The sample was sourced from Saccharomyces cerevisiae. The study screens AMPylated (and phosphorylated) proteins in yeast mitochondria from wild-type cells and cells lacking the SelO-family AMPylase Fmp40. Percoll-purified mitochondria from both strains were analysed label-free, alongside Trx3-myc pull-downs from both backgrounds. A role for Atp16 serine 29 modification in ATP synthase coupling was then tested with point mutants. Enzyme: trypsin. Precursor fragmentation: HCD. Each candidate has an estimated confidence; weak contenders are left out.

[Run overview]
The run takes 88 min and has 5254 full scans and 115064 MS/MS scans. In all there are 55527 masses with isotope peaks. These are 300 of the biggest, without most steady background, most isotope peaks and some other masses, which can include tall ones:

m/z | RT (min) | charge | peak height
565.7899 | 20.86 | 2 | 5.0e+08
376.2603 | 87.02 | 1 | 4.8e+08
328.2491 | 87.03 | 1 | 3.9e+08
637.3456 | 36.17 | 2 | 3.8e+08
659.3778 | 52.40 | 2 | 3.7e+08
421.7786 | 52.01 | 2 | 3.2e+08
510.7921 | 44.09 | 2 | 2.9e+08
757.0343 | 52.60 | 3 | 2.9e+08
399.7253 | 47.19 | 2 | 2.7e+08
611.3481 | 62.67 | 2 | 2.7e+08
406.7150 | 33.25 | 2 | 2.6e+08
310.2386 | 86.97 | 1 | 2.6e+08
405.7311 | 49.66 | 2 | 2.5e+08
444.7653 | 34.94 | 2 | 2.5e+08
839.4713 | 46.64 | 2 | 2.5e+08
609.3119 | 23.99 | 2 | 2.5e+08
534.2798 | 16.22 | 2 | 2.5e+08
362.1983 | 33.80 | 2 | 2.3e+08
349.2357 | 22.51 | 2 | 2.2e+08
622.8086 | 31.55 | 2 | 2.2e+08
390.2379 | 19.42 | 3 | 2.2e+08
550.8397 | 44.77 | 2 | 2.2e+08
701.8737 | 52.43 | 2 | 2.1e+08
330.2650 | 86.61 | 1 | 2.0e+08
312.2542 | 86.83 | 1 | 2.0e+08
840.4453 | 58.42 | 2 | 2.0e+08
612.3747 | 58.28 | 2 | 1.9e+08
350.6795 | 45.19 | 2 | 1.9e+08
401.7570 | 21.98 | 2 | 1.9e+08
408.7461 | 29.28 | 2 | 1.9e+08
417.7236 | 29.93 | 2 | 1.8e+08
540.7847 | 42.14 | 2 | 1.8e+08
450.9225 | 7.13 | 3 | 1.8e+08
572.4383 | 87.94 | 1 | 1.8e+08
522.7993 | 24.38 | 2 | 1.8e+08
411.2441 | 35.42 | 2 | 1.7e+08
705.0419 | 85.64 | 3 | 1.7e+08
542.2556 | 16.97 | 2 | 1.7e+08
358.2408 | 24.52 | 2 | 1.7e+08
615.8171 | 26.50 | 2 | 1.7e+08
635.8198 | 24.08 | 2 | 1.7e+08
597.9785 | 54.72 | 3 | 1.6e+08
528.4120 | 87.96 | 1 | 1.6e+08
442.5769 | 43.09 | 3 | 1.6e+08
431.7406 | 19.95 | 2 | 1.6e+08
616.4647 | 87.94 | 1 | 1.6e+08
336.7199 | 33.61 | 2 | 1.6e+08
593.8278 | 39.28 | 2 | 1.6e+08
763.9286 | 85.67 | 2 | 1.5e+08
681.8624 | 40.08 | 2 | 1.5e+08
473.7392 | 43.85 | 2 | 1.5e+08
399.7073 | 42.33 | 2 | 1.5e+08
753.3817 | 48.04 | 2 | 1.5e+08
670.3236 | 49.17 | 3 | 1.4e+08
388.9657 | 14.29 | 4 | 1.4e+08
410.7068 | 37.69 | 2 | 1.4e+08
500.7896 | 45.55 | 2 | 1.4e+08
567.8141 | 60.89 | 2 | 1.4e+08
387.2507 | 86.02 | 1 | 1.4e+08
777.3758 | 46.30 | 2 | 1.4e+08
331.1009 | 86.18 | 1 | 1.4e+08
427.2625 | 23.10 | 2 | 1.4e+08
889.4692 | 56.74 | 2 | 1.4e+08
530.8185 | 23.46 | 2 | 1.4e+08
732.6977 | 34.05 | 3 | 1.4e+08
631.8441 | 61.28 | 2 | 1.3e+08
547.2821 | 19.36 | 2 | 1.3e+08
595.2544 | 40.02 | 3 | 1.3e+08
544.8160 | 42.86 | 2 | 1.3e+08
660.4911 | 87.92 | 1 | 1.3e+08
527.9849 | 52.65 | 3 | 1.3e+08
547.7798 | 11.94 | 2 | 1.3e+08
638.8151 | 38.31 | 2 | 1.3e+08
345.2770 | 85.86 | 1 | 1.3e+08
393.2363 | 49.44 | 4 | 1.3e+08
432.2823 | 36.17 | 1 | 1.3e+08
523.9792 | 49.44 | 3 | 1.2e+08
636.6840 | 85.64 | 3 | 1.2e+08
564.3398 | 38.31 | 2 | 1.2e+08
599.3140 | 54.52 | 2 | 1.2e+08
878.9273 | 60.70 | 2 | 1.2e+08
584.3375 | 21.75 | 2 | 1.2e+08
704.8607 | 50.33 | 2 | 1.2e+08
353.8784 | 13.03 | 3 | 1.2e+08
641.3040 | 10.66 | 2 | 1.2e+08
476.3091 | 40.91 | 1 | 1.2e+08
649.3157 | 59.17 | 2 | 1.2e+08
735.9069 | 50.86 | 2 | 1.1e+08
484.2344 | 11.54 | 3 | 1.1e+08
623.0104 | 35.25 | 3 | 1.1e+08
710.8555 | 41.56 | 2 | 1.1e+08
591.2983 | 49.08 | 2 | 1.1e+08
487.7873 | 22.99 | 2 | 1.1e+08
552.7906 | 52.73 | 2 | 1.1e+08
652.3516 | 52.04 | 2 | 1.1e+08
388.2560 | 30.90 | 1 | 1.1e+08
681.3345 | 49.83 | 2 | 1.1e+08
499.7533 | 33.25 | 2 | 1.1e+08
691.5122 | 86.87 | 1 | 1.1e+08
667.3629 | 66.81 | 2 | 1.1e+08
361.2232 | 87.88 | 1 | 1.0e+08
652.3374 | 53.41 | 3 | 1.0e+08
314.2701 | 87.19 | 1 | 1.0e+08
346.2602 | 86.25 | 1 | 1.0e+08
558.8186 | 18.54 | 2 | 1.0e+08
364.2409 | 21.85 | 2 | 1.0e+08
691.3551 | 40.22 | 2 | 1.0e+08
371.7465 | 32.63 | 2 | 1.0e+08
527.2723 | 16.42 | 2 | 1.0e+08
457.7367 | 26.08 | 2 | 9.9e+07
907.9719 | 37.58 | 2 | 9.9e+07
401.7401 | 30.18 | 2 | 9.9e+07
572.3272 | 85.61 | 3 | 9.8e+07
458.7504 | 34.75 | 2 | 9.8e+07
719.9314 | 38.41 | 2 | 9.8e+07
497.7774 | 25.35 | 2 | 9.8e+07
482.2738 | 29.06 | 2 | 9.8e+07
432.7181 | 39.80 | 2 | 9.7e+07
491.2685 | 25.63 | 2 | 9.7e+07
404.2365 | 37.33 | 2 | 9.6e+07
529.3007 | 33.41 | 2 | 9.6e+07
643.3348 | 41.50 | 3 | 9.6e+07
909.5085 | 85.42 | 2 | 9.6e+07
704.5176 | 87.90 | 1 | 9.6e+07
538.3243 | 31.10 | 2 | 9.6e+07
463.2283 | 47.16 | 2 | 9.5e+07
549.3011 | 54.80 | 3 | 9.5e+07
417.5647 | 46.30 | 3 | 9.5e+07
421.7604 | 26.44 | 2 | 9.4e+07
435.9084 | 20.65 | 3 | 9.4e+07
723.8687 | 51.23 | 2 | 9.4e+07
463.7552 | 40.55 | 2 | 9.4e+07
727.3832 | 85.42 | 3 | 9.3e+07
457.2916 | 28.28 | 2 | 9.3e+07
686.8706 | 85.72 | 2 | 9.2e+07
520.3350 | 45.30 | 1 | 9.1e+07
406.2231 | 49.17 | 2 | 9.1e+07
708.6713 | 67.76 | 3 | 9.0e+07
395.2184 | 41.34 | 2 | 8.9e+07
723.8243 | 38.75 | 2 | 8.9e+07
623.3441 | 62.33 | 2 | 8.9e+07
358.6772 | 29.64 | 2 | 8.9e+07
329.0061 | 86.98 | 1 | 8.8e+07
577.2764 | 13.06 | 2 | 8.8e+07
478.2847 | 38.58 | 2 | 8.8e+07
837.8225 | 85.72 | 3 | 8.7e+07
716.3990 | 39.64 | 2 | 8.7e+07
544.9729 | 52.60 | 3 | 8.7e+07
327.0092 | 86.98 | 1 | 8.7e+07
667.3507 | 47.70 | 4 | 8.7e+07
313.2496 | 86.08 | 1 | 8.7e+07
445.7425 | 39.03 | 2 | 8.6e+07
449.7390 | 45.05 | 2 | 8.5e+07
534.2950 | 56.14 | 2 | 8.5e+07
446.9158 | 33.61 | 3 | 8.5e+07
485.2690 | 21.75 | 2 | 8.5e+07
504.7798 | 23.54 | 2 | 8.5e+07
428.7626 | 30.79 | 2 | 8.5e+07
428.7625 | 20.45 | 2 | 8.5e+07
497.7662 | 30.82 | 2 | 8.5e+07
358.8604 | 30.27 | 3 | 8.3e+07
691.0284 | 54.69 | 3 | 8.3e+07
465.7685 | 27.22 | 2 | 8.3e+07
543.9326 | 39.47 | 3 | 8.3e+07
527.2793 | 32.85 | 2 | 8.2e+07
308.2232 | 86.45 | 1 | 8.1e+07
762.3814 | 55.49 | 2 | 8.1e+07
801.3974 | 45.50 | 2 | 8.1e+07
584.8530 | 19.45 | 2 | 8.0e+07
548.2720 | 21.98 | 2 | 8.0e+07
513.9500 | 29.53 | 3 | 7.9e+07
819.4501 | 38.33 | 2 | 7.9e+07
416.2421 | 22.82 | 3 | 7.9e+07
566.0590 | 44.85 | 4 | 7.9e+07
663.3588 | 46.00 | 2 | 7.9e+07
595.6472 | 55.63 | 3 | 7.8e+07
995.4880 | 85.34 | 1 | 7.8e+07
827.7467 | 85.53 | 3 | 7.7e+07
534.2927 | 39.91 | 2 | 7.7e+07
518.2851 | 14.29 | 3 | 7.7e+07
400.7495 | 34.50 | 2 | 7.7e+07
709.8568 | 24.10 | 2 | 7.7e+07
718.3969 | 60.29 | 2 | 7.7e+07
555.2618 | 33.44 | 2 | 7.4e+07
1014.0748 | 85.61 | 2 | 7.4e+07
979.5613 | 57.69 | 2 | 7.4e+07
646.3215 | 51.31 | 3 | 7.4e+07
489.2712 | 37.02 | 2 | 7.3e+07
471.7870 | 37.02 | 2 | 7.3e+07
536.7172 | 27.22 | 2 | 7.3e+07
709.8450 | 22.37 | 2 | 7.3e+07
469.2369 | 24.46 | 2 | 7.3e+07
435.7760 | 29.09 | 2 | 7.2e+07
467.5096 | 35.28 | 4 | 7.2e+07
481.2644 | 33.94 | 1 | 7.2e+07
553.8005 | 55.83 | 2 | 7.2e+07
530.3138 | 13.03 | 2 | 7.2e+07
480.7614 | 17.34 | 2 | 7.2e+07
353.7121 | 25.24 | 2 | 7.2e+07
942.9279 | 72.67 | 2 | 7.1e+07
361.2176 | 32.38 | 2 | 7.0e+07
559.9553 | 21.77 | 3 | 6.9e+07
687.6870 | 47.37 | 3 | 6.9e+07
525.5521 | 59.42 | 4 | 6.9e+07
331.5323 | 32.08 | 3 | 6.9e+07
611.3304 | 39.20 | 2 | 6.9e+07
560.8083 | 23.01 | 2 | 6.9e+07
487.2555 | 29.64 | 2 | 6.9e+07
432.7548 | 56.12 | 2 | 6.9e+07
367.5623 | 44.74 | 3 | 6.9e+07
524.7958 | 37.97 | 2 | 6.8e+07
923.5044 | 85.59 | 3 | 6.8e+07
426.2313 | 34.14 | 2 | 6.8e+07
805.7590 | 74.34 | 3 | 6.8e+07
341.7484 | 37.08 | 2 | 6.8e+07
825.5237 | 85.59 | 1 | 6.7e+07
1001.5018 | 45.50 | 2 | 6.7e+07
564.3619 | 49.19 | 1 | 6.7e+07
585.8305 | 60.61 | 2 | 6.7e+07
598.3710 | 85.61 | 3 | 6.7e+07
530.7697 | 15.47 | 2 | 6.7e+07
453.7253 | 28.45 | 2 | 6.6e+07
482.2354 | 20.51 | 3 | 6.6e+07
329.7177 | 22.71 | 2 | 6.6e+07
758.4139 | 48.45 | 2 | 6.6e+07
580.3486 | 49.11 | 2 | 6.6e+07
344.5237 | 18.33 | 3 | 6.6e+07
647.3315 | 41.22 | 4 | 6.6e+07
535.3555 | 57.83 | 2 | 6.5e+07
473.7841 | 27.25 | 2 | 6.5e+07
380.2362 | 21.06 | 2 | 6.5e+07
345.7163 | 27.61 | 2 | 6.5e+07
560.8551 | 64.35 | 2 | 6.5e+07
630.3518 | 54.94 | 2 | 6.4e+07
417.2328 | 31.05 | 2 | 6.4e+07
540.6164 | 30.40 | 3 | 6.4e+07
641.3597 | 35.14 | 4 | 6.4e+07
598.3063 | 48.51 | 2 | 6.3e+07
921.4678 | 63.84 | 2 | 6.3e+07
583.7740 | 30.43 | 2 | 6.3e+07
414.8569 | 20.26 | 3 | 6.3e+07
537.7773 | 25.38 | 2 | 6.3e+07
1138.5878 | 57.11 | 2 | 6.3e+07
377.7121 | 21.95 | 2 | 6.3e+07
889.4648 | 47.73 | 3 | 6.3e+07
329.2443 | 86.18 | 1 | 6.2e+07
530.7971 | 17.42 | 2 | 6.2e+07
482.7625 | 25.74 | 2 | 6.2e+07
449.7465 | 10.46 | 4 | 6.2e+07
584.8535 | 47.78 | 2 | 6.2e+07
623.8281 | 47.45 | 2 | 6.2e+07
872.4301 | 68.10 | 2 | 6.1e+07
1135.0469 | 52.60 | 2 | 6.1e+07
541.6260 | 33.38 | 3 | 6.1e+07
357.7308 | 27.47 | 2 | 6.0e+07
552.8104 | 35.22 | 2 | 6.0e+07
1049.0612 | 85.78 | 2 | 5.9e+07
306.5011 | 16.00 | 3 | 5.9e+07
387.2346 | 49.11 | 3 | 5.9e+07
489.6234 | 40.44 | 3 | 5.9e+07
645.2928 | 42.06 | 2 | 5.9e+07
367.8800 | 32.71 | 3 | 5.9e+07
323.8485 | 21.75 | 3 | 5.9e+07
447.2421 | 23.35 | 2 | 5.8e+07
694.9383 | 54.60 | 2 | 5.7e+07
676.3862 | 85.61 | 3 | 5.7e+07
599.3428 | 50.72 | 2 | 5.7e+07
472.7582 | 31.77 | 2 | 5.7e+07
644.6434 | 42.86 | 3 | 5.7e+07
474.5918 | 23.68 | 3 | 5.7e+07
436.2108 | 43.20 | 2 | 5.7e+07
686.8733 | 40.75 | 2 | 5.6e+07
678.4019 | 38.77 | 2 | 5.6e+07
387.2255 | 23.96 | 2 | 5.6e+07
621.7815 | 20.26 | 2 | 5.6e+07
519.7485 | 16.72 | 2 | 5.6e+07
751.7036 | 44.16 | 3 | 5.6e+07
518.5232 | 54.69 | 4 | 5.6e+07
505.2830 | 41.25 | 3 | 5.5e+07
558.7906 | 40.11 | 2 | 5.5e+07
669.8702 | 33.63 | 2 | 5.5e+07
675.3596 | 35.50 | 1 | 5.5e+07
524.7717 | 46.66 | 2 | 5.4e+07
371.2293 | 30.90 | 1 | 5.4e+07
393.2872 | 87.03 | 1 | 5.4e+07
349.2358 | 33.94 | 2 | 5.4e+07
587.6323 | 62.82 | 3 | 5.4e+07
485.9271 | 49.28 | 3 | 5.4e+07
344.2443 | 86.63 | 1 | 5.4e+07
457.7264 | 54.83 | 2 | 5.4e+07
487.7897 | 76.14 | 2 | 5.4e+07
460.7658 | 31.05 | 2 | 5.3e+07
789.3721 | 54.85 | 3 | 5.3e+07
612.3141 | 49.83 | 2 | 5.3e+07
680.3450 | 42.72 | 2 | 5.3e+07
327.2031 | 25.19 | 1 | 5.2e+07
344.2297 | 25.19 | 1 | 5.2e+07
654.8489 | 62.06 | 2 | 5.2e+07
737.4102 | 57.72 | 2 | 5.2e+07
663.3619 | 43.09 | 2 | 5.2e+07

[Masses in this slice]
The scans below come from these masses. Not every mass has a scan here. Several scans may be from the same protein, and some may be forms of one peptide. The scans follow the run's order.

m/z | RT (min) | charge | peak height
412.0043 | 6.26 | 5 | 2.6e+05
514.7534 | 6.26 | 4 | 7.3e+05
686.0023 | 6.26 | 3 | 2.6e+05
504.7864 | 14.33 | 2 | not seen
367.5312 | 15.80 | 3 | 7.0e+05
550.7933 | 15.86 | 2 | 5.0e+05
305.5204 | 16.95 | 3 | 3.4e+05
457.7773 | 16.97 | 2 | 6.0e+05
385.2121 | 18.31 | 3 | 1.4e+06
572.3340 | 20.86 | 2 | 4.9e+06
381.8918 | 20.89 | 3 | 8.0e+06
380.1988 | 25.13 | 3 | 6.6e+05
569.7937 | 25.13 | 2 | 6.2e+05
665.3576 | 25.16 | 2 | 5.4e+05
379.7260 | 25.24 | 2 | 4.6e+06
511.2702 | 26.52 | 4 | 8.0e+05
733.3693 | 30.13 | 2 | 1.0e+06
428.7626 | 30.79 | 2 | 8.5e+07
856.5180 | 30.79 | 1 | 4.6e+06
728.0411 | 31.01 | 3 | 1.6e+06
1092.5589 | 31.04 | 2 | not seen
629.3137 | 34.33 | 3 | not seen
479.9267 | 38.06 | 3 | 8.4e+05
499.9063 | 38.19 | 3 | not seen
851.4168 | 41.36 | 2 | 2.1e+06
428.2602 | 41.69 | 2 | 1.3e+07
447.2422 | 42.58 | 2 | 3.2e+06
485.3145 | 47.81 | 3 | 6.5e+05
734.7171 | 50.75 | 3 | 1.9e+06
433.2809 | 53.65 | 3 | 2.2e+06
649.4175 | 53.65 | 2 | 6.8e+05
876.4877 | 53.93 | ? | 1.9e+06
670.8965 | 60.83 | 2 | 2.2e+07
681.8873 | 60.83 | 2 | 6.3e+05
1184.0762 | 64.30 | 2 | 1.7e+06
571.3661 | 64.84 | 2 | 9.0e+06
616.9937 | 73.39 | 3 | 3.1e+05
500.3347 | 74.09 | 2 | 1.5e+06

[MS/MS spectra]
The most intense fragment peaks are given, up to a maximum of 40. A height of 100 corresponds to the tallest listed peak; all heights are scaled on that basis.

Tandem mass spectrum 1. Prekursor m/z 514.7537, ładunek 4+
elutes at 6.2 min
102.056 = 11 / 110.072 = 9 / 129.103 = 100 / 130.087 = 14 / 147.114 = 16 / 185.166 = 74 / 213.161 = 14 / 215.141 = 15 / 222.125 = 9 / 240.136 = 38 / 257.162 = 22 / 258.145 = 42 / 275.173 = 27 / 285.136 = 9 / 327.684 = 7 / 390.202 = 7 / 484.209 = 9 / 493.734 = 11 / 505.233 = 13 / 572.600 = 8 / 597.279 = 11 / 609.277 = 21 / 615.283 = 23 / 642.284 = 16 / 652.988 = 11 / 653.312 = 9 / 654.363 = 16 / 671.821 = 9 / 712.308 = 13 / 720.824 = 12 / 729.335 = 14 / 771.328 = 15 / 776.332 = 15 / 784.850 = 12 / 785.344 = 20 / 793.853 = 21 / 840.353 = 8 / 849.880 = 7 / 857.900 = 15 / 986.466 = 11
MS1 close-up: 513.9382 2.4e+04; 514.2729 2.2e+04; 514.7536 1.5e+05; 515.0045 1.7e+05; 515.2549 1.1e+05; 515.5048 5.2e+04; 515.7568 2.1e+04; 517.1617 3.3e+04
Identified fragments:
102.056 imm(E)
110.072 imm(H)
129.103 y1-H2O
130.087 y1-NH3
147.114 y1
185.166 a2
213.161 b2
257.162 y2-H2O
258.145 y2-NH3
275.173 y2
390.202 y3
493.734 y8^2
505.233 y4
615.283 y10^2
642.284 y5
652.988 y16^3
671.821 y11^2
720.824 y12-NH3^2
729.335 y12^2
771.328 y6
784.850 y13-H2O^2
785.344 y13-NH3^2
793.853 y13^2
857.900 y14^2
986.466 y8
Proposed peptide: VIEKEDLNESKEHDDQK, near certain, 99%
From: ATP-dependent permease MDL2, mitochondrial (MDL2, P33311)

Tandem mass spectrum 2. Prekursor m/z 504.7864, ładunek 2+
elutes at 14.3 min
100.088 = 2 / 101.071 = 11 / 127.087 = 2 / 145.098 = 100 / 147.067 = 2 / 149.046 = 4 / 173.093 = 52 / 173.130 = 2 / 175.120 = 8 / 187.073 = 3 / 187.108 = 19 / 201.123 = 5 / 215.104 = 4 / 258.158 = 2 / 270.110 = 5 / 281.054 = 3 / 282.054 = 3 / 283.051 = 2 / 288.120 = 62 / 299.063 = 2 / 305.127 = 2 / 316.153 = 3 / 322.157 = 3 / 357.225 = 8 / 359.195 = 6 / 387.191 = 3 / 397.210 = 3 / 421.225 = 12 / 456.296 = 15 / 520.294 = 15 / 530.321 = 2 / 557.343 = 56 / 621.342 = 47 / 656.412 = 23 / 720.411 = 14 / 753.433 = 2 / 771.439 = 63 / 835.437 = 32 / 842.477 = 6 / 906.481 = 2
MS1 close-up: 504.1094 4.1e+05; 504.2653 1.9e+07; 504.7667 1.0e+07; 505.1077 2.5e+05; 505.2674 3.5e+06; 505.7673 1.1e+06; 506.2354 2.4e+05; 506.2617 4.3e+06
Identified fragments:
173.130 a2
175.120 y1
201.123 b2
557.343 b5
720.411 b6
Proposed peptide: LSSLRYNR, very likely, 90%
From: Chromatin structure-remodeling complex subunit RSC2 (RSC2, Q06488)

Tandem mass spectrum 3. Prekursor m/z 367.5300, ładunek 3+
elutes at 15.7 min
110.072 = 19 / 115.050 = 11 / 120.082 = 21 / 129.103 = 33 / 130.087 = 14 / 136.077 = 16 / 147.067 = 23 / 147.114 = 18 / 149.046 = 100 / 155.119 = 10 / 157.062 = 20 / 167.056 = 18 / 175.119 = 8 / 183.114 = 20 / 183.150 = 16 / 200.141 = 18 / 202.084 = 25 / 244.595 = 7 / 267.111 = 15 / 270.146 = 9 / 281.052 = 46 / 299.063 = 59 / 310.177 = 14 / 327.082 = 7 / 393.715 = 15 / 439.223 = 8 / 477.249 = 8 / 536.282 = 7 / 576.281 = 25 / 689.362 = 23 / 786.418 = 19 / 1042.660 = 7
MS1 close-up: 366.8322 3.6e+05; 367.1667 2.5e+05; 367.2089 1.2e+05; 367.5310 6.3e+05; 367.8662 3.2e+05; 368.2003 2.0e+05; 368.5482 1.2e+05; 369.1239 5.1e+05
Identified fragments:
110.072 imm(H)
129.103 y1-H2O
130.087 y1-NH3
136.077 imm(Y)
147.114 y1
202.084 b2
310.177 y2
393.715 y6^2
439.223 y3
477.249 internal PIHE
576.281 y4
689.362 y5
786.418 y6
Proposed peptide: SNIPIHEYK, near certain, 99%
From: Protein FMP23, mitochondrial (FMP23, P38231)

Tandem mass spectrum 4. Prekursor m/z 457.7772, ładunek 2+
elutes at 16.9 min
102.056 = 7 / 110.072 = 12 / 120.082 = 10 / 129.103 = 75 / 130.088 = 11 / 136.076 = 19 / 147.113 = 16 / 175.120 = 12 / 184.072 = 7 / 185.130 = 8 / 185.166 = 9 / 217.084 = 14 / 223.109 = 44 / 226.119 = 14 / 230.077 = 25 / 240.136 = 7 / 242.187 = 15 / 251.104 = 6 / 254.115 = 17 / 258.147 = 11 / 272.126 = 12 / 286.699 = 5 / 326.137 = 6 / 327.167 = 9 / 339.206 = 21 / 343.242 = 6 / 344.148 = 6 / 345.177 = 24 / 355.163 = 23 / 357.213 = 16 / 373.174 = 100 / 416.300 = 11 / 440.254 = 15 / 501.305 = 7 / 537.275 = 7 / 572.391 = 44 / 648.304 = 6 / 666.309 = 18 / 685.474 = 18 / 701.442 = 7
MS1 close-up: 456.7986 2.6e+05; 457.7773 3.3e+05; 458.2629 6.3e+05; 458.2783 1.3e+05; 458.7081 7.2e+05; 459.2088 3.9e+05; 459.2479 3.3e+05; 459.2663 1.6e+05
Identified fragments:
175.120 y1
230.077 b2
286.699 y5^2
326.137 b3-NH3
343.242 y6^2
416.300 y3
572.391 y5
685.474 y6
Proposed peptide: NDLGVLKR, near certain, 98%
From: Protein ISD11 (ISD11, Q6Q560)

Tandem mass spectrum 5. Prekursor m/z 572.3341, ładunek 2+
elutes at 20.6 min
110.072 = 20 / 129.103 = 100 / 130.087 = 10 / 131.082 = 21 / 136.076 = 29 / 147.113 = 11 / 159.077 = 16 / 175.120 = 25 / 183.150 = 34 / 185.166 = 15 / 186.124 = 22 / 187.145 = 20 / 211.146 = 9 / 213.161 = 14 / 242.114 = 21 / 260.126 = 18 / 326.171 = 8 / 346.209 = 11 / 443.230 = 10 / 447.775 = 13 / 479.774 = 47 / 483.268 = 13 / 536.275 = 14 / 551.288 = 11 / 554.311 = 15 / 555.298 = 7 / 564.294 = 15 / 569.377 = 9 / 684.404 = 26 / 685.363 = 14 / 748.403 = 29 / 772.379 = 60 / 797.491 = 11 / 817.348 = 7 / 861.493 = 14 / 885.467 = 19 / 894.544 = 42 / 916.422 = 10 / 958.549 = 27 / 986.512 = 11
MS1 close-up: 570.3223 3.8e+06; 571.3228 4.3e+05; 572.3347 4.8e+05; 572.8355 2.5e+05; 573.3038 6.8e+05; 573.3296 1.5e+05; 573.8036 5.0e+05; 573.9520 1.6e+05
Identified fragments:
175.120 y1
186.124 b2
447.775 y8-CH4SO^2
479.774 y8^2
569.377 y5-CH4SO
684.404 y6-CH4SO
748.403 y6
797.491 y7-CH4SO
861.493 y7
894.544 y8-CH4SO
958.549 y8
Proposed peptide: GKPIDM(ox)VIVR, very likely, 90%
From: Homoisocitrate dehydrogenase, mitochondrial (LYS12, P40495)

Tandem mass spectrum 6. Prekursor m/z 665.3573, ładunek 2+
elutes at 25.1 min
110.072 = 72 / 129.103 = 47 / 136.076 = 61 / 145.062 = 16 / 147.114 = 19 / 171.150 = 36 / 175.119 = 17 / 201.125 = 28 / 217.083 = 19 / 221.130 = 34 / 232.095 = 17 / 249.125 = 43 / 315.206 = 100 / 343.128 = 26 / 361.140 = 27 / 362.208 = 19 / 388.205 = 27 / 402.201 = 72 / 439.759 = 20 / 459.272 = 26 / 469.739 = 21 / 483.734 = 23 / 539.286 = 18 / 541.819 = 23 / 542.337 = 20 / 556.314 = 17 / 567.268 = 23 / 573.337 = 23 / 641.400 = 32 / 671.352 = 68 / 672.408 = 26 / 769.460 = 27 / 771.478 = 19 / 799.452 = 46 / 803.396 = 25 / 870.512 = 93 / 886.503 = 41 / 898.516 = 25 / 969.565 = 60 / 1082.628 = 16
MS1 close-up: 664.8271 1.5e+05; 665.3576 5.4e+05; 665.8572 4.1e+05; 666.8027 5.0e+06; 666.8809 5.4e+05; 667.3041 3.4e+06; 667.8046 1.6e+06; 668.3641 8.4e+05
Identified fragments:
129.103 y1-H2O
145.062 b2
147.114 y1
201.125 y2-NH3
232.095 b3
315.206 y3
343.128 b4-H2O
361.140 b4
542.337 y5
641.400 y6
769.460 y7
870.512 y8
969.565 y9
Proposed peptide: SGSEVTQVNLPAK, near certain, 99%
From: ATP synthase subunit delta, mitochondrial (ATP16, Q12165)

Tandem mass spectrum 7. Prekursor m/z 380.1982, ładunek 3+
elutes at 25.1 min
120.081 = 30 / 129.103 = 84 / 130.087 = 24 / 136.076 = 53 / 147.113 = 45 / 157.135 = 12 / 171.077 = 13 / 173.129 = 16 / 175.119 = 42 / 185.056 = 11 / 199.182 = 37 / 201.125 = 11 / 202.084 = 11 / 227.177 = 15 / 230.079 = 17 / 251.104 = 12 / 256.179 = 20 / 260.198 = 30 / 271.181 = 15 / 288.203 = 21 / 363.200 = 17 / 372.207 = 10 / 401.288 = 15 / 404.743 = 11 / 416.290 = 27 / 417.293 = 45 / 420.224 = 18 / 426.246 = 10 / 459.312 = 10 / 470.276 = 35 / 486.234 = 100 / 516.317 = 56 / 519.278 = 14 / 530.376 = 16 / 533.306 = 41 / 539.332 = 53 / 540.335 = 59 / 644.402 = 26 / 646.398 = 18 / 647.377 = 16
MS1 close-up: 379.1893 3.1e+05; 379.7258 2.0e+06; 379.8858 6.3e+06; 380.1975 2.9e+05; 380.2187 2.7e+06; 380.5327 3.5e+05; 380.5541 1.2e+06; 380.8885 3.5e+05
Identified fragments:
136.076 imm(Y)
175.119 y1
271.181 y2-NH3
288.203 y2
401.288 y3
516.317 y4
644.402 y5
Proposed peptide: TDDYKDIIR, near certain, 99%
From: ATP-dependent permease MDL2, mitochondrial (MDL2, P33311)

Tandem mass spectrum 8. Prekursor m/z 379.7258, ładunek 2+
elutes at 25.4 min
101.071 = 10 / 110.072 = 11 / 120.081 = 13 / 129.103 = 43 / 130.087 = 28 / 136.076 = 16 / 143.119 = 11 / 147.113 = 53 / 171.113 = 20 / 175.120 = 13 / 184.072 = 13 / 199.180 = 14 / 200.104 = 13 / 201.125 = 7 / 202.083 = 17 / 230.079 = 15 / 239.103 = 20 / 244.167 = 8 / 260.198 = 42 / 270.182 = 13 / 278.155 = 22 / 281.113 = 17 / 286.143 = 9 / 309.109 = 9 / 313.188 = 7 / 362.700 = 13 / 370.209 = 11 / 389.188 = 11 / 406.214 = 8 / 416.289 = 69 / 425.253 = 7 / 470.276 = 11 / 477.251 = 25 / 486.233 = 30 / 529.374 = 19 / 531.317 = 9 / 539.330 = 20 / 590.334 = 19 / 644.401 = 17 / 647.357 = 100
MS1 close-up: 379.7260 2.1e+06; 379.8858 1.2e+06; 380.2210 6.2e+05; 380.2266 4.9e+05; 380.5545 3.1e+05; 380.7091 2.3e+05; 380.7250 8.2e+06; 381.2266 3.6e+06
Against scan 4, the neutral mass is about 156.10 Da lighter. Recurring here: that scan's b2. Shifted by that mass: that scan's y3 to 260.198 (y2 here), y5 to 416.289 (y4 here), y6 to 529.374 (y5 here).
Identified fragments:
129.103 y1-H2O
130.087 y1-NH3
147.113 y1
202.083 a2
230.079 b2
260.198 y2
270.182 internal LGV
286.143 internal DLG
416.289 y4
529.374 y5
644.401 y6
Proposed peptide: NDLGVLK, near certain, 99%
From: Protein ISD11 (ISD11, Q6Q560)
Looks chimeric with: IGLAQMK, charge 2, m/z 380.72; its peaks: b2 171.113, y2 278.155, y3 406.214, y4 477.251, y5 590.334, y6 647.357

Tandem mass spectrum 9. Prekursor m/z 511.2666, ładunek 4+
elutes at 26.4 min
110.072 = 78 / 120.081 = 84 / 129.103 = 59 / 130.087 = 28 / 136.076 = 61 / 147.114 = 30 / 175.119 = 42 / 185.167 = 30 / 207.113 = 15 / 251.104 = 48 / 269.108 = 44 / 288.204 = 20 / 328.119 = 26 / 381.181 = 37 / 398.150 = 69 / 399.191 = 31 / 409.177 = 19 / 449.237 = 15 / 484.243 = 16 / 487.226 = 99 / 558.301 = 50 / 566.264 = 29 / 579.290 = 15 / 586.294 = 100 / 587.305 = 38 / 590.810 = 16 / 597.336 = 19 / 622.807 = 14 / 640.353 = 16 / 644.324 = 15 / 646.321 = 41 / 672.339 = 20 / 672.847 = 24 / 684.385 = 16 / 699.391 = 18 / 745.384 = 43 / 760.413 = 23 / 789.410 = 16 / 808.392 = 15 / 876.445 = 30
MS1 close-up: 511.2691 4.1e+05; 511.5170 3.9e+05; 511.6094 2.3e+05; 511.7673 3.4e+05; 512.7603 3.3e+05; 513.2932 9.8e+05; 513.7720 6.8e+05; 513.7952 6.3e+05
Identified fragments:
110.072 imm(H)
129.103 y1-H2O
130.087 y1-NH3
147.114 y1
487.226 b4
558.301 a5
566.264 y11^2
579.290 y5
586.294 b5
590.810 y12-CH4SO^2
622.807 y12^2
672.339 y13^2
672.847 y13^2+i
699.391 b6
Proposed peptide: RSENVIVLGHDGSVVEM(ox)GK, very likely, 90%
From: ATP-dependent permease MDL2, mitochondrial (MDL2, P33311)

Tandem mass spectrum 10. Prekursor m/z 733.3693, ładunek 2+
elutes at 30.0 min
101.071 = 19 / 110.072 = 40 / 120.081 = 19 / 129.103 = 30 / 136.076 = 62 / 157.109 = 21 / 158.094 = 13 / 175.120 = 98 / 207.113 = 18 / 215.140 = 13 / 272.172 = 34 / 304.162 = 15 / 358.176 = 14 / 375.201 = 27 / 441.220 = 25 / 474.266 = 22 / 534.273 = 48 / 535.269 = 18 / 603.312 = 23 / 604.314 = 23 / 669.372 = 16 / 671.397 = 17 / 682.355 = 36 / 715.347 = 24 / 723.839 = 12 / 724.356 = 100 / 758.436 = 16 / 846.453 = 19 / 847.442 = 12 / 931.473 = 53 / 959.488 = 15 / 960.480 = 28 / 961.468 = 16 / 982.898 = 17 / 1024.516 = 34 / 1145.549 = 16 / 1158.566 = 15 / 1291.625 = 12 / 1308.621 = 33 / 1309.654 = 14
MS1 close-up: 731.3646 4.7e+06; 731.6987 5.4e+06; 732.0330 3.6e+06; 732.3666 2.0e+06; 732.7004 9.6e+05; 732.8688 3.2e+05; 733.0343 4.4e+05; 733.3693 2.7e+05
Identified fragments:
110.072 imm(H)
120.081 imm(F)
136.076 imm(Y)
157.109 y1-H2O
158.094 y1-NH3
175.120 y1
215.140 internal TL
304.162 y2
441.220 y3
534.273 b4
724.356 parent-NH3^2
931.473 y7
1024.516 b8
1145.549 y9
1308.621 y10
Proposed peptide: RYVDTLFEHER picked at isotope +1, near certain, 99%
From: Mitochondrial fission 1 protein (FIS1, P40515)

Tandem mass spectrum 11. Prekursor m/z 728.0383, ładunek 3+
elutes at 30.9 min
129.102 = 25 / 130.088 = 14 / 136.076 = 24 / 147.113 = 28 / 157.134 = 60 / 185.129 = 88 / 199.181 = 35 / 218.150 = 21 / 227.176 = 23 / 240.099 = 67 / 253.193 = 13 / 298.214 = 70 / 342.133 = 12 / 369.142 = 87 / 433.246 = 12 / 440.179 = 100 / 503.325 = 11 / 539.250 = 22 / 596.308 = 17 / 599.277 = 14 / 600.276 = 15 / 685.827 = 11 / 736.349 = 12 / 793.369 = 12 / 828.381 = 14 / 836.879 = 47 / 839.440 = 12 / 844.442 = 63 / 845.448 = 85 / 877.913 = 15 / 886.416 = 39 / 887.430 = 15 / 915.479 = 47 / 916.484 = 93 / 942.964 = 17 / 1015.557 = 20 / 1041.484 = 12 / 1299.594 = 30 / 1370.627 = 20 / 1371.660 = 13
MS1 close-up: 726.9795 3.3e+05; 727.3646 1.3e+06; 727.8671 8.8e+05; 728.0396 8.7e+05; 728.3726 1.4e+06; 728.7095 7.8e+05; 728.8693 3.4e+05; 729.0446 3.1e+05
Identified fragments:
129.102 y1-H2O
130.088 y1-NH3
136.076 imm(Y)
147.113 y1
157.134 a2
185.129 b2
199.181 internal LL-CO
218.150 y2
227.176 internal LL
298.214 b3
433.246 y4
596.308 y5
685.827 y13^2
736.349 y14^2
793.369 y15^2
828.381 y16-NH3^2
836.879 y16^2
839.440 y7
877.913 y17-NH3^2
886.416 y17^2
942.964 y18^2
1041.484 y9
1299.594 y12
1370.627 y13
Proposed peptide: ALLIVSNTAGSNSDKDYSQAK, near certain, 99%
From: Phosphatidylglycerophosphatase GEP4, mitochondrial (GEP4, P38812)

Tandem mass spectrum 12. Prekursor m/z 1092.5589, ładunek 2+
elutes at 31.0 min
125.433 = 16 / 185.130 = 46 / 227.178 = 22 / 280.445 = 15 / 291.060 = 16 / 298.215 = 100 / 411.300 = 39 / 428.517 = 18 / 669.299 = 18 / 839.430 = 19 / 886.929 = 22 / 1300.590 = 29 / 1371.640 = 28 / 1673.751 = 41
Identified fragments:
185.130 b2
227.178 internal LL
298.215 b3
411.300 b4
839.430 y7
Proposed peptide: ALLIVSNTAGSNSDKDYSQAK picked at isotope +2, toss-up, 45%; ALLIVSN(deam)TAGSNSDKDYSQAK picked at isotope +1, long shot, 10%
The 1 Da shift has two readings: isotope or deamidation.
From: Phosphatidylglycerophosphatase GEP4, mitochondrial (GEP4, P38812), if the peptide is right

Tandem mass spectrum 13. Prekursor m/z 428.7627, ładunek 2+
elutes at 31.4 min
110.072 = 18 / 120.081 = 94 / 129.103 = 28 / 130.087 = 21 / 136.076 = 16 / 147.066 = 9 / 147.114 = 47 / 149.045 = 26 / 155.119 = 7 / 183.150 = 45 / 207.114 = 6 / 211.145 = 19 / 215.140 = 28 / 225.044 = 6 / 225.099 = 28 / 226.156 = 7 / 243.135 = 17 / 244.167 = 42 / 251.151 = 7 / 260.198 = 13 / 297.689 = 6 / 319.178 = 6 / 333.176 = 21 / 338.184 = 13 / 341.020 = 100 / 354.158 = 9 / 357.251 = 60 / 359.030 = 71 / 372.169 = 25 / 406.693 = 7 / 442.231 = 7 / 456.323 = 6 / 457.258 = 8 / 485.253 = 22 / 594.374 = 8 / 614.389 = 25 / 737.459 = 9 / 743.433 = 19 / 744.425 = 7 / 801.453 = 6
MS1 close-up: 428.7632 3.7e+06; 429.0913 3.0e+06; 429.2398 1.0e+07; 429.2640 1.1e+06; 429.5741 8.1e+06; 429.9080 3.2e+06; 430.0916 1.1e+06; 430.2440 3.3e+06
Identified fragments:
129.103 y1-H2O
130.087 y1-NH3
147.114 y1
215.140 a2
226.156 y2-H2O
243.135 b2
244.167 y2
357.251 y3
614.389 y6
743.433 y7
Proposed peptide: IEAVSLPK, very likely, 95%
From: Cytochrome c oxidase subunit 2 (COX2, P00410)

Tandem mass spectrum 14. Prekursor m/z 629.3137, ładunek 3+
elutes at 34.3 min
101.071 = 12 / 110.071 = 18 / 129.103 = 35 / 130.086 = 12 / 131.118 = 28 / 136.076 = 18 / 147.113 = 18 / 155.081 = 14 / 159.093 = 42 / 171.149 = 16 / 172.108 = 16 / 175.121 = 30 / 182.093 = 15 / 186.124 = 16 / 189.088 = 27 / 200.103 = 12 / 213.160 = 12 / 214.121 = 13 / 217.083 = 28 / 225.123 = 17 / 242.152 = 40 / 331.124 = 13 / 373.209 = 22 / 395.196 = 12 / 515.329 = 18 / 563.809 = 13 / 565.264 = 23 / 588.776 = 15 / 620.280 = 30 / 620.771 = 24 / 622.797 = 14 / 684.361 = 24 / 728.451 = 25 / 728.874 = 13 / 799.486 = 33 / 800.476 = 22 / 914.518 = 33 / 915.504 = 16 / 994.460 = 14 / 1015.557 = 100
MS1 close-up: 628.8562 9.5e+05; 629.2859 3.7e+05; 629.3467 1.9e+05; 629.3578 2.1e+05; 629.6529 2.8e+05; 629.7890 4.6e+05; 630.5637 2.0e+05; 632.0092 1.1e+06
Identified fragments:
110.071 imm(H)
129.103 y1-H2O
130.086 y1-NH3
147.113 y1
186.124 y2-H2O
189.088 a2
217.083 b2
331.124 b3
622.797 y12^2
728.874 y14^2
Proposed peptide: SENVIVLGHDGSVVEM(ox)GK, very likely, 90%
From: ATP-dependent permease MDL2, mitochondrial (MDL2, P33311)

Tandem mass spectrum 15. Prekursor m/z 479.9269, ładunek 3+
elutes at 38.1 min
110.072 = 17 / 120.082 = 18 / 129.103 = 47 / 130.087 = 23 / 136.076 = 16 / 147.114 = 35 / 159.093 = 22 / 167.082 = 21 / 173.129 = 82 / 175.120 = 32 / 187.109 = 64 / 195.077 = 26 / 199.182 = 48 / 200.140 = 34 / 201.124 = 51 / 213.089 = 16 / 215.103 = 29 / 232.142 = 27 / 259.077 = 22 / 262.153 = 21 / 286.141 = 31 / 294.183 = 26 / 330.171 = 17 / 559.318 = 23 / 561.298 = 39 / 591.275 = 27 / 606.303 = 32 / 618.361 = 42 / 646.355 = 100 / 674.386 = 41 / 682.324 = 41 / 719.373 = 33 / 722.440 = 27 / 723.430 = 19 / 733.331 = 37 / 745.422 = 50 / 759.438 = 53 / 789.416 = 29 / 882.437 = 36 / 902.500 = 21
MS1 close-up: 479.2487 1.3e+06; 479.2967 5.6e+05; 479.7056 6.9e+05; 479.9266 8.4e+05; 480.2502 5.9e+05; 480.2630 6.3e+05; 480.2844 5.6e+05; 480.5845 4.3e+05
Identified fragments:
136.076 imm(Y)
175.120 y1
199.182 a2
262.153 y2
591.275 y5
606.303 y10^2
719.373 y6
882.437 y7
Proposed peptide: ILTDIYKEAESR, near certain, 99%
From: Mitochondrial fission 1 protein (FIS1, P40515)

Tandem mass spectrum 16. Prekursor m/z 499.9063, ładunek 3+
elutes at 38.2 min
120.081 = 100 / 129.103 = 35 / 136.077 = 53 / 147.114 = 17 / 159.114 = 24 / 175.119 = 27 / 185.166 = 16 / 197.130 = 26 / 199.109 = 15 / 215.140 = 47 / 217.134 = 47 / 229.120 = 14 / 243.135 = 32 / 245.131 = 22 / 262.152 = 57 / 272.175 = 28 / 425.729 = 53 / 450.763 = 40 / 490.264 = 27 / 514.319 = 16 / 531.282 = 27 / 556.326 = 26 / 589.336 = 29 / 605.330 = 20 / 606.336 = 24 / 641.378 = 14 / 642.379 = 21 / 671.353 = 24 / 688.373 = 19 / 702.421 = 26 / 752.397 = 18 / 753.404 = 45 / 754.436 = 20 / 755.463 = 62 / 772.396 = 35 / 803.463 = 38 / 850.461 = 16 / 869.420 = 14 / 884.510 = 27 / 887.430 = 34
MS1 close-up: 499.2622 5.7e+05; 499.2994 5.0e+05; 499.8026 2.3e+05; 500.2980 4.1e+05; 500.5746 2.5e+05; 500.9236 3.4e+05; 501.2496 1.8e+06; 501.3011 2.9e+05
Identified fragments: no ion series assigned
Proposed peptide: unknown

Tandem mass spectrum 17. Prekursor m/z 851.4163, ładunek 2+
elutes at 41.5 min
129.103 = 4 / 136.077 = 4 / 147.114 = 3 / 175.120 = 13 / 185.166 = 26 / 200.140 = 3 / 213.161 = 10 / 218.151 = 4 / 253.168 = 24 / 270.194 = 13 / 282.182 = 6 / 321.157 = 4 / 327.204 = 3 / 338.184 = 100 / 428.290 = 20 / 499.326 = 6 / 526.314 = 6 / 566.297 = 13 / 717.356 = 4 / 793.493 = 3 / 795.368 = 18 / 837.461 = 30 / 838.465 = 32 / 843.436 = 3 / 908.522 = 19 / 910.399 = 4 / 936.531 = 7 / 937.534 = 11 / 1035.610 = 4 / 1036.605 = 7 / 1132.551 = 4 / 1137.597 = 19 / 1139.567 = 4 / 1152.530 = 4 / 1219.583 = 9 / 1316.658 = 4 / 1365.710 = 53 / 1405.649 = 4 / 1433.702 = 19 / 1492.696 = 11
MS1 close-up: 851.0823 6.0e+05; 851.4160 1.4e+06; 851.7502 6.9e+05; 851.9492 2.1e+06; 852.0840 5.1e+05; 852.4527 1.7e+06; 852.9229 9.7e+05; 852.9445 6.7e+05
Identified fragments:
175.120 y1
270.194 y2-H2O
526.314 y4
837.461 y7
838.465 y7+i
936.531 y8
Proposed peptide: DTDTSM(ox)VVPVDTHIR, very likely, 85%
From: Cytochrome c oxidase subunit 2 (COX2, P00410)

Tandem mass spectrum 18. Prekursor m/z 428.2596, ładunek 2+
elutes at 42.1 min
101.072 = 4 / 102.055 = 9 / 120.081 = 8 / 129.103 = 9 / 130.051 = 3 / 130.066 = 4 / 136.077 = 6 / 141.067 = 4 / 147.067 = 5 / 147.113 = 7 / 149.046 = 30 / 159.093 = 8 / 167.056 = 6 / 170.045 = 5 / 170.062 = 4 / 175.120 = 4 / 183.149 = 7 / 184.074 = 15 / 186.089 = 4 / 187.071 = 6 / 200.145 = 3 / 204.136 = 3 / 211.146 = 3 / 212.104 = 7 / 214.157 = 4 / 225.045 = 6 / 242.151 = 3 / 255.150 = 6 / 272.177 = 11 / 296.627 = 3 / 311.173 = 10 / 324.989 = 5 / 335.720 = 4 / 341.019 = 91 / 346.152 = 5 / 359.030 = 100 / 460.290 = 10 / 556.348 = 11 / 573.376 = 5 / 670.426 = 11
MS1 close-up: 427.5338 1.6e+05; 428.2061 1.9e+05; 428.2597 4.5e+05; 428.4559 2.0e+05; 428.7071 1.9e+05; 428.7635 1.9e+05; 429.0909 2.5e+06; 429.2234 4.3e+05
Identified fragments:
175.120 y1
186.089 b2
255.150 a3
335.720 y6^2
460.290 y4
556.348 y5-NH3
573.376 y5
670.426 y6
Proposed peptide: ANPIATIR, likely, 65%
From: Homoisocitrate dehydrogenase, mitochondrial (LYS12, P40495), if the peptide is right

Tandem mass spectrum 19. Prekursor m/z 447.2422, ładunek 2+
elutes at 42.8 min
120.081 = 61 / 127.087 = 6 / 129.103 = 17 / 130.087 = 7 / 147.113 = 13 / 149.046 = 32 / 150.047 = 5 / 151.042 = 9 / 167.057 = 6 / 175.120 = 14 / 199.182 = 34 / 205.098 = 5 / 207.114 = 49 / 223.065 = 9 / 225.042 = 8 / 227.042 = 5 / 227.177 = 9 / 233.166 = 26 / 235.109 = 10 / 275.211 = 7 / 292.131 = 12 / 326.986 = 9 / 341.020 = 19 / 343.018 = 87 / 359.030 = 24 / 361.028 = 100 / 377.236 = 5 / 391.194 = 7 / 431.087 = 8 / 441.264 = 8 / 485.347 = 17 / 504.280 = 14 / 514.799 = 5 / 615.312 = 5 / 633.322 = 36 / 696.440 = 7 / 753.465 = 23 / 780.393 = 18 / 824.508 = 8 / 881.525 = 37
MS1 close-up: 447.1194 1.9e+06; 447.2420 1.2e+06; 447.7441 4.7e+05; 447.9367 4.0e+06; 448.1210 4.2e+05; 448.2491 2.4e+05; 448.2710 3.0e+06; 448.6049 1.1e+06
Identified fragments:
120.081 imm(F)
175.120 y1
233.166 a2
391.194 y3
504.280 y4
615.312 y5-H2O
633.322 y5
780.393 y6
Proposed peptide: LFELTDR, near certain, 99%
From: ATP-dependent permease MDL2, mitochondrial (MDL2, P33311)
Looks chimeric with: LLSFGAGPNPLKK, charge 3, m/z 447.94; its peaks: y1 147.113, b2 227.177, y2 275.211, y4 485.347, y6 696.440, y7 753.465, y9 881.525

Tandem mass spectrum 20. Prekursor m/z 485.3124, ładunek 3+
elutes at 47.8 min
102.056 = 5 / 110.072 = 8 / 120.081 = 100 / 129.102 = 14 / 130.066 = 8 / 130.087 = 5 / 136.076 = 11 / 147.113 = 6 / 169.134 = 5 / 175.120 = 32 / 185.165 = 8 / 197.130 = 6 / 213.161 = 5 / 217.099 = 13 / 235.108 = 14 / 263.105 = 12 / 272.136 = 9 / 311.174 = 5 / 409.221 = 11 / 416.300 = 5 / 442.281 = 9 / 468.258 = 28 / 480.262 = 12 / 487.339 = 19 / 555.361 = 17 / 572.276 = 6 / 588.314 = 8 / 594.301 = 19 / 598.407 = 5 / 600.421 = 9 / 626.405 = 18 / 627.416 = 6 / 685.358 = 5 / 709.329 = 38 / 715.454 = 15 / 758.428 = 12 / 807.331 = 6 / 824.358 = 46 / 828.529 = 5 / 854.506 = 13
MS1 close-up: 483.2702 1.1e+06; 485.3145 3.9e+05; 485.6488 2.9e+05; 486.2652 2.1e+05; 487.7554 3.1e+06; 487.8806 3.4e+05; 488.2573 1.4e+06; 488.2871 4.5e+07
Identified fragments:
175.120 y1
416.300 y3
442.281 b4
487.339 y4
555.361 b5
598.407 a6
600.421 y5
626.405 b6
715.454 y6
828.529 y7
854.506 b8
Proposed peptide: RIATIALDIALKR, near certain, 99%
From: Homoisocitrate dehydrogenase, mitochondrial (LYS12, P40495)

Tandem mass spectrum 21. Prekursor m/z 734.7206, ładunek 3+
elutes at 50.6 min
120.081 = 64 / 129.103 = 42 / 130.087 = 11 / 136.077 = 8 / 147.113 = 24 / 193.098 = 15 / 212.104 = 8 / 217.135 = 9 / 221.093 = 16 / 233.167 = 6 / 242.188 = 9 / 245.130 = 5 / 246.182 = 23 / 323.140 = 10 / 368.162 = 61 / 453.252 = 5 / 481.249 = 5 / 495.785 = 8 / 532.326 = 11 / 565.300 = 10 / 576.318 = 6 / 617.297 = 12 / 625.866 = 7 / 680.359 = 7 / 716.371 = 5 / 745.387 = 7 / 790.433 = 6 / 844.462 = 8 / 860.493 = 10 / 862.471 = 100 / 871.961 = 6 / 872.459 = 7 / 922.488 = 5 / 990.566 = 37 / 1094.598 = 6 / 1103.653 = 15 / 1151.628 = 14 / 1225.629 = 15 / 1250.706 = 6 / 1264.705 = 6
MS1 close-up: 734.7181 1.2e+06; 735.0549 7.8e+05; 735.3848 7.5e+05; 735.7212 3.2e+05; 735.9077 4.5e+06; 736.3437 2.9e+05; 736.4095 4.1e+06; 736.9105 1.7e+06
Identified fragments:
120.081 imm(F)
129.103 y1-H2O
130.087 y1-NH3
136.077 imm(Y)
147.113 y1
217.135 a2
245.130 b2
576.318 y12^2
790.433 y16^2
860.493 y9
871.961 y17^2
872.459 y17^2+i
922.488 y18^2
1094.598 y11
1151.628 y12
1264.705 y13
Proposed peptide: FPNTYDTVIGPHGTLLSGGQK, very likely, 90%
From: ATP-dependent permease MDL2, mitochondrial (MDL2, P33311)

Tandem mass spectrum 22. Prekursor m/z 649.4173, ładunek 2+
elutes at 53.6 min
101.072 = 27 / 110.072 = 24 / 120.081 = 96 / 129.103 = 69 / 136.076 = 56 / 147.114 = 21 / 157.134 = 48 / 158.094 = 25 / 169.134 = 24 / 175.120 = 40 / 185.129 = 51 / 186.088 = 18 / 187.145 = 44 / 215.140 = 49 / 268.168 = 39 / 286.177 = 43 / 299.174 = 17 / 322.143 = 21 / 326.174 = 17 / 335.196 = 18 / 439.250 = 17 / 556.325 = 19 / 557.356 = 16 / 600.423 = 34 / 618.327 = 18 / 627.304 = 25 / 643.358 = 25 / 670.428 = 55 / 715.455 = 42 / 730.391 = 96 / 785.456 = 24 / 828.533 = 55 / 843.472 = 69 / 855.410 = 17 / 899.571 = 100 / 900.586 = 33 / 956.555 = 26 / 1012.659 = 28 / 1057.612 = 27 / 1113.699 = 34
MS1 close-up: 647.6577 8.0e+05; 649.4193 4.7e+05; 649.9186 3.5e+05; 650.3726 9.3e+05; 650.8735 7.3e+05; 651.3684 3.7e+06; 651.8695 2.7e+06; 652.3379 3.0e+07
Relative to scan 20, this peptide measures about 156.10 Da lighter. The peaks in common include scan 20's y1, y5, y6 and y7. Moved by the same mass: that scan's b4 to 286.177 (b3 here).
Identified fragments:
157.134 a2
158.094 y1-NH3
175.120 y1
185.129 b2
268.168 b3-H2O
286.177 b3
557.356 y10^2
600.423 y5
715.455 y6
828.533 y7
899.571 y8
1012.659 y9
1113.699 y10
Proposed peptide: IATIALDIALKR, near certain, 99%
From: Homoisocitrate dehydrogenase, mitochondrial (LYS12, P40495)
Looks chimeric with: ELTLLSSGPNLR, charge 2, m/z 650.37; its peaks: y5 556.325, y6 643.358, y7 730.391, y8 843.472, y9 956.555

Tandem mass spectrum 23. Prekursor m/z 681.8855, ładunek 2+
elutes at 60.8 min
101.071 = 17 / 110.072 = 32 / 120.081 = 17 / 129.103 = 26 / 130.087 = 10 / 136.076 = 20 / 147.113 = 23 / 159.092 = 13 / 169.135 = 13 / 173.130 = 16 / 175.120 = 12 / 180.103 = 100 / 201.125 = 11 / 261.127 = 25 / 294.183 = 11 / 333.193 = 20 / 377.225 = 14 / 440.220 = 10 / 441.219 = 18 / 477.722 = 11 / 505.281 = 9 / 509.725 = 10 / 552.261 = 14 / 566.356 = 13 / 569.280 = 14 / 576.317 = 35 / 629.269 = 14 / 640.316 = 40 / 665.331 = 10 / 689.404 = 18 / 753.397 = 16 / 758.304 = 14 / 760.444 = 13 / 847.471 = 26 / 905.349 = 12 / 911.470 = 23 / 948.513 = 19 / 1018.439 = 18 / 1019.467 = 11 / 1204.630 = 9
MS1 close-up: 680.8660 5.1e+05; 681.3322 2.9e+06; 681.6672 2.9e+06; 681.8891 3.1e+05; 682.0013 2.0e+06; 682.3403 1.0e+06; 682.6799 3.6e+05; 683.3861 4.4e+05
Identified fragments:
129.103 y1-H2O
130.087 y1-NH3
147.113 y1
173.130 a2
201.125 b2
665.331 y7
948.513 y10
Proposed peptide: SLTIGLIPGDGIGK plus a sodium ion in place of a proton (+21.982 Da), site not determined, toss-up, 40%
From: Homoisocitrate dehydrogenase, mitochondrial (LYS12, P40495), if the peptide is right

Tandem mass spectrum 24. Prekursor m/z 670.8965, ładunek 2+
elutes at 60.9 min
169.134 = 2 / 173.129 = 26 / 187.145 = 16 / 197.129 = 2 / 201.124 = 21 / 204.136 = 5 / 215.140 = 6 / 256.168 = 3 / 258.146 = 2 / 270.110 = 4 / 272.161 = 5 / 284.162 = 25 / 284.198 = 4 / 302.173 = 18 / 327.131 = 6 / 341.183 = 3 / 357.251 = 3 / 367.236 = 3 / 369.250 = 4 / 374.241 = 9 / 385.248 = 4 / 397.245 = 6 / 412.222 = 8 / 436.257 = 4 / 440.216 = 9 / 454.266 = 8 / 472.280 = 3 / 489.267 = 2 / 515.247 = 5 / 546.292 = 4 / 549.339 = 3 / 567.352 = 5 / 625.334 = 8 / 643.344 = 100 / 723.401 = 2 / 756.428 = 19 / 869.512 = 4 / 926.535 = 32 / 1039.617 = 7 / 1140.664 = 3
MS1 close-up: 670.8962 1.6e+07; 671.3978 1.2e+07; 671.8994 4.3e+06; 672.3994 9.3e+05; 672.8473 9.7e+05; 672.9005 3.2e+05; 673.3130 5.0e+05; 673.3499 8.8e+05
Identified fragments:
173.129 a2
187.145 internal LT-CO
197.129 internal LT-H2O
201.124 b2
204.136 y2
215.140 internal LT
270.110 internal PGD
272.161 internal TIG
284.162 b3-H2O
284.198 internal IGL
302.173 b3
327.131 internal PGDG
374.241 y4
385.248 internal LTIG
397.245 b4-H2O
440.216 internal PGDGI
454.266 b5-H2O
472.280 b5
489.267 y5
546.292 y6
567.352 b6-H2O
625.334 y7-H2O
643.344 y7
756.428 y8
869.512 y9
926.535 y10
1039.617 y11
1140.664 y12
Proposed peptide: SLTIGLIPGDGIGK, near certain, 99%
From: Homoisocitrate dehydrogenase, mitochondrial (LYS12, P40495)

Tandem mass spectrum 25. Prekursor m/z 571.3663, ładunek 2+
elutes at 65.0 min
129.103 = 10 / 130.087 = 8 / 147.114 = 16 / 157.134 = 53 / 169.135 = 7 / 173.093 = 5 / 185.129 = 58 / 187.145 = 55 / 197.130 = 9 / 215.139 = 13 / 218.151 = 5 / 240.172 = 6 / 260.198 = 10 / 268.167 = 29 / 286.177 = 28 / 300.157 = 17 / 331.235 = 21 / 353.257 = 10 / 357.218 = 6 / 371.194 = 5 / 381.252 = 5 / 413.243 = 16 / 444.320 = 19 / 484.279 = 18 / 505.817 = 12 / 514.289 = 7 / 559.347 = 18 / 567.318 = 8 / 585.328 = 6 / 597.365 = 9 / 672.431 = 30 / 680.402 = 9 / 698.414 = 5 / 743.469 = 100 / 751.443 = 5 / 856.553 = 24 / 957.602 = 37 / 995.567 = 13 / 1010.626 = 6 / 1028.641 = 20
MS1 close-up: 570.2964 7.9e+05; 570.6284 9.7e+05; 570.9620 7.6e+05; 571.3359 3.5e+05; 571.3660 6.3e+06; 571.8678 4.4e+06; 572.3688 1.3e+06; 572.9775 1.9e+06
Compared with scan 22, this peptide measures about 156.10 Da lighter. Shared peaks include scan 22's b2 and b3. Moved by the same mass: scan 22's y5 to 444.320 (y4 here), y6 to 559.347 (y5 here), y7 to 672.431 (y6 here), y8 to 743.469 (y7 here), y9 to 856.553 (y8 here).
Identified fragments:
129.103 y1-H2O
130.087 y1-NH3
147.114 y1
157.134 a2
173.093 internal AT
185.129 b2
187.145 internal TI-CO
197.130 internal TI-H2O
215.139 internal TI
260.198 y2
268.167 b3-H2O
286.177 b3
300.157 internal ALD
331.235 y3
381.252 b4-H2O
413.243 internal IALD
444.320 y4
505.817 y10-H2O^2
559.347 y5
672.431 y6
680.402 b7-H2O
698.414 b7
743.469 y7
856.553 y8
957.602 y9
1010.626 y10-H2O
1028.641 y10
Proposed peptide: IATIALDIALK, near certain, 99%
From: Homoisocitrate dehydrogenase, mitochondrial (LYS12, P40495)

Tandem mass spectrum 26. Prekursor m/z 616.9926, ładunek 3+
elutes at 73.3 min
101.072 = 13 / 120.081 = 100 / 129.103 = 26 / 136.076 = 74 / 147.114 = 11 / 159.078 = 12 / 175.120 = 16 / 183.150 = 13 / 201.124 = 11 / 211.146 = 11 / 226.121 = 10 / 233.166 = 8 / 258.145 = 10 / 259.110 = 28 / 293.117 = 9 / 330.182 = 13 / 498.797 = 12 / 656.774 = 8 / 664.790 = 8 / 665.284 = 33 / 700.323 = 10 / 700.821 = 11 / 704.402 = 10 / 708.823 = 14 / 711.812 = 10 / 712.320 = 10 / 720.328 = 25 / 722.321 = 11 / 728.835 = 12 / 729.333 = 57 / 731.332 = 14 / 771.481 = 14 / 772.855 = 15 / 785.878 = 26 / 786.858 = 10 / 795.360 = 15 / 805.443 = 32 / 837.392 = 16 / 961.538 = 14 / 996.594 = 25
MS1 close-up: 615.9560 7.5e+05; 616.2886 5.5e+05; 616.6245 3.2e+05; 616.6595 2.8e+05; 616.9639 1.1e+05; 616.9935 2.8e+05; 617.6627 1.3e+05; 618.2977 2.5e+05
Identified fragments:
101.072 imm(Q)
136.076 imm(Y)
159.078 a2
175.120 y1
498.797 y8^2
771.481 y6
996.594 y8
Proposed peptide: DAYEPLYPQQLEILR picked at isotope +1, long shot, 35%
From: Mitochondrial fission 1 protein (FIS1, P40515), if the peptide is right

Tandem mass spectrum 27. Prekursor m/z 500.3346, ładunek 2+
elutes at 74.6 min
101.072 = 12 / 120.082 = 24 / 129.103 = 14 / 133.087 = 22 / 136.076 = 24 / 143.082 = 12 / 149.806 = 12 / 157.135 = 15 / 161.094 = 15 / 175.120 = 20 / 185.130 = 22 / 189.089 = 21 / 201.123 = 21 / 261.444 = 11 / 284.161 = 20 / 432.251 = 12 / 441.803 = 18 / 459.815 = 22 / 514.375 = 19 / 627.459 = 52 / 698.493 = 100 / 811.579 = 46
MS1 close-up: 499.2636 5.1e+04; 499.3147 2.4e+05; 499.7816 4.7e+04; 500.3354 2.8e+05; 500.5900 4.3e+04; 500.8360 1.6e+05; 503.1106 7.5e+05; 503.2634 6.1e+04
Identified fragments:
157.135 internal IA-CO
161.094 a2
175.120 y1
185.130 internal IA
189.089 b2
284.161 b3-H2O
514.375 y4
627.459 y5
698.493 y6
811.579 y7
Proposed peptide: STIALLLLR, near certain, 99%
From: ATP-dependent permease MDL2, mitochondrial (MDL2, P33311)

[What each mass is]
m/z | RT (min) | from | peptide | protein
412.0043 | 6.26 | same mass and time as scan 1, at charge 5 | VIEKEDLNESKEHDDQK | MDL2
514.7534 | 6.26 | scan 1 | VIEKEDLNESKEHDDQK | MDL2
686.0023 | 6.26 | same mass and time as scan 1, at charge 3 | VIEKEDLNESKEHDDQK | MDL2
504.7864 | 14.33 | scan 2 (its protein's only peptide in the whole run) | LSSLRYNR | RSC2 (rests on one peptide)
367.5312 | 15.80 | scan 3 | SNIPIHEYK | FMP23
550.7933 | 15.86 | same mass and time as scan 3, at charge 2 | SNIPIHEYK | FMP23
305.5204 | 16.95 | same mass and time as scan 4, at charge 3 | NDLGVLKR | ISD11
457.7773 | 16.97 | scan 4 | NDLGVLKR | ISD11
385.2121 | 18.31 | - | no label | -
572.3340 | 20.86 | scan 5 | GKPIDM(ox)VIVR | LYS12
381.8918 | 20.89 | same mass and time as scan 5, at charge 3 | GKPIDM(ox)VIVR | LYS12
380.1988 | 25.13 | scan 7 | TDDYKDIIR | MDL2
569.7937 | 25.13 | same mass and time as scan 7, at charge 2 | TDDYKDIIR | MDL2
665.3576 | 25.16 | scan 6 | SGSEVTQVNLPAK | ATP16
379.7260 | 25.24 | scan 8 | NDLGVLK | ISD11
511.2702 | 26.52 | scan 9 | RSENVIVLGHDGSVVEM(ox)GK | MDL2
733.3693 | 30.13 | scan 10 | RYVDTLFEHER picked at isotope +1 | FIS1
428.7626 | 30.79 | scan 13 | IEAVSLPK | COX2
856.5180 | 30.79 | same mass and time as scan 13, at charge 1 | IEAVSLPK | COX2
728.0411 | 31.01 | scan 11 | ALLIVSNTAGSNSDKDYSQAK | GEP4
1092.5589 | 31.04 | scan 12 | ALLIVSNTAGSNSDKDYSQAK picked at isotope +2 (only a guess) | GEP4, if the peptide is right
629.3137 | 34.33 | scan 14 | SENVIVLGHDGSVVEM(ox)GK | MDL2
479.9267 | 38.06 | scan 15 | ILTDIYKEAESR | FIS1
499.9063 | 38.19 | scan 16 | no label | -
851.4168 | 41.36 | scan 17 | DTDTSM(ox)VVPVDTHIR | COX2
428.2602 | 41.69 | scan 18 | ANPIATIR (uncertain) | LYS12, if the peptide is right
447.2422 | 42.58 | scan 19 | LFELTDR | MDL2
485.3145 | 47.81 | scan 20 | RIATIALDIALKR | LYS12
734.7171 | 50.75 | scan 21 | FPNTYDTVIGPHGTLLSGGQK | MDL2
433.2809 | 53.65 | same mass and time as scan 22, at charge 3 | IATIALDIALKR | LYS12
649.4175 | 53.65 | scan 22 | IATIALDIALKR | LYS12
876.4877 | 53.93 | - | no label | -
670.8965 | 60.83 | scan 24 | SLTIGLIPGDGIGK | LYS12
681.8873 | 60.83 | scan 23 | SLTIGLIPGDGIGK with a sodium ion in place of a proton (+21.982 Da) (unlocalised) (only a guess) | LYS12, if the peptide is right
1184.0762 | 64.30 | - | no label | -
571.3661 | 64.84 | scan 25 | IATIALDIALK | LYS12
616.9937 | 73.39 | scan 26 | DAYEPLYPQQLEILR picked at isotope +1 (only a guess) | FIS1, if the peptide is right
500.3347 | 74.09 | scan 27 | STIALLLLR | MDL2

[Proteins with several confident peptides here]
- Scans 1, 7, 9, 14, 19, 21 and 27: 7 peptides of ATP-dependent permease MDL2, mitochondrial (MDL2, P33311). These scans cover residues 99-107, 421-427, 488-496, 571-591, 651-669 and 703-719 of its 773 residues.
- Scans 4 and 8: 2 peptides of Protein ISD11 (ISD11, Q6Q560). These scans cover residues 64-71 of its 94 residues.
- Scans 5, 20, 22, 24 and 25: 5 peptides of Homoisocitrate dehydrogenase, mitochondrial (LYS12, P40495). These scans cover residues 23-36, 134-143 and 180-192 of its 371 residues. Scans 18 and 23 may belong here too.
- Scans 10 and 15: 2 peptides of Mitochondrial fission 1 protein (FIS1, P40515). These scans cover residues 64-75 and 98-108 of its 155 residues. Scan 26 may belong here too.
- Scans 13 and 17: 2 peptides of Cytochrome c oxidase subunit 2 (COX2, P00410). These scans cover residues 162-176 and 236-243 of its 251 residues.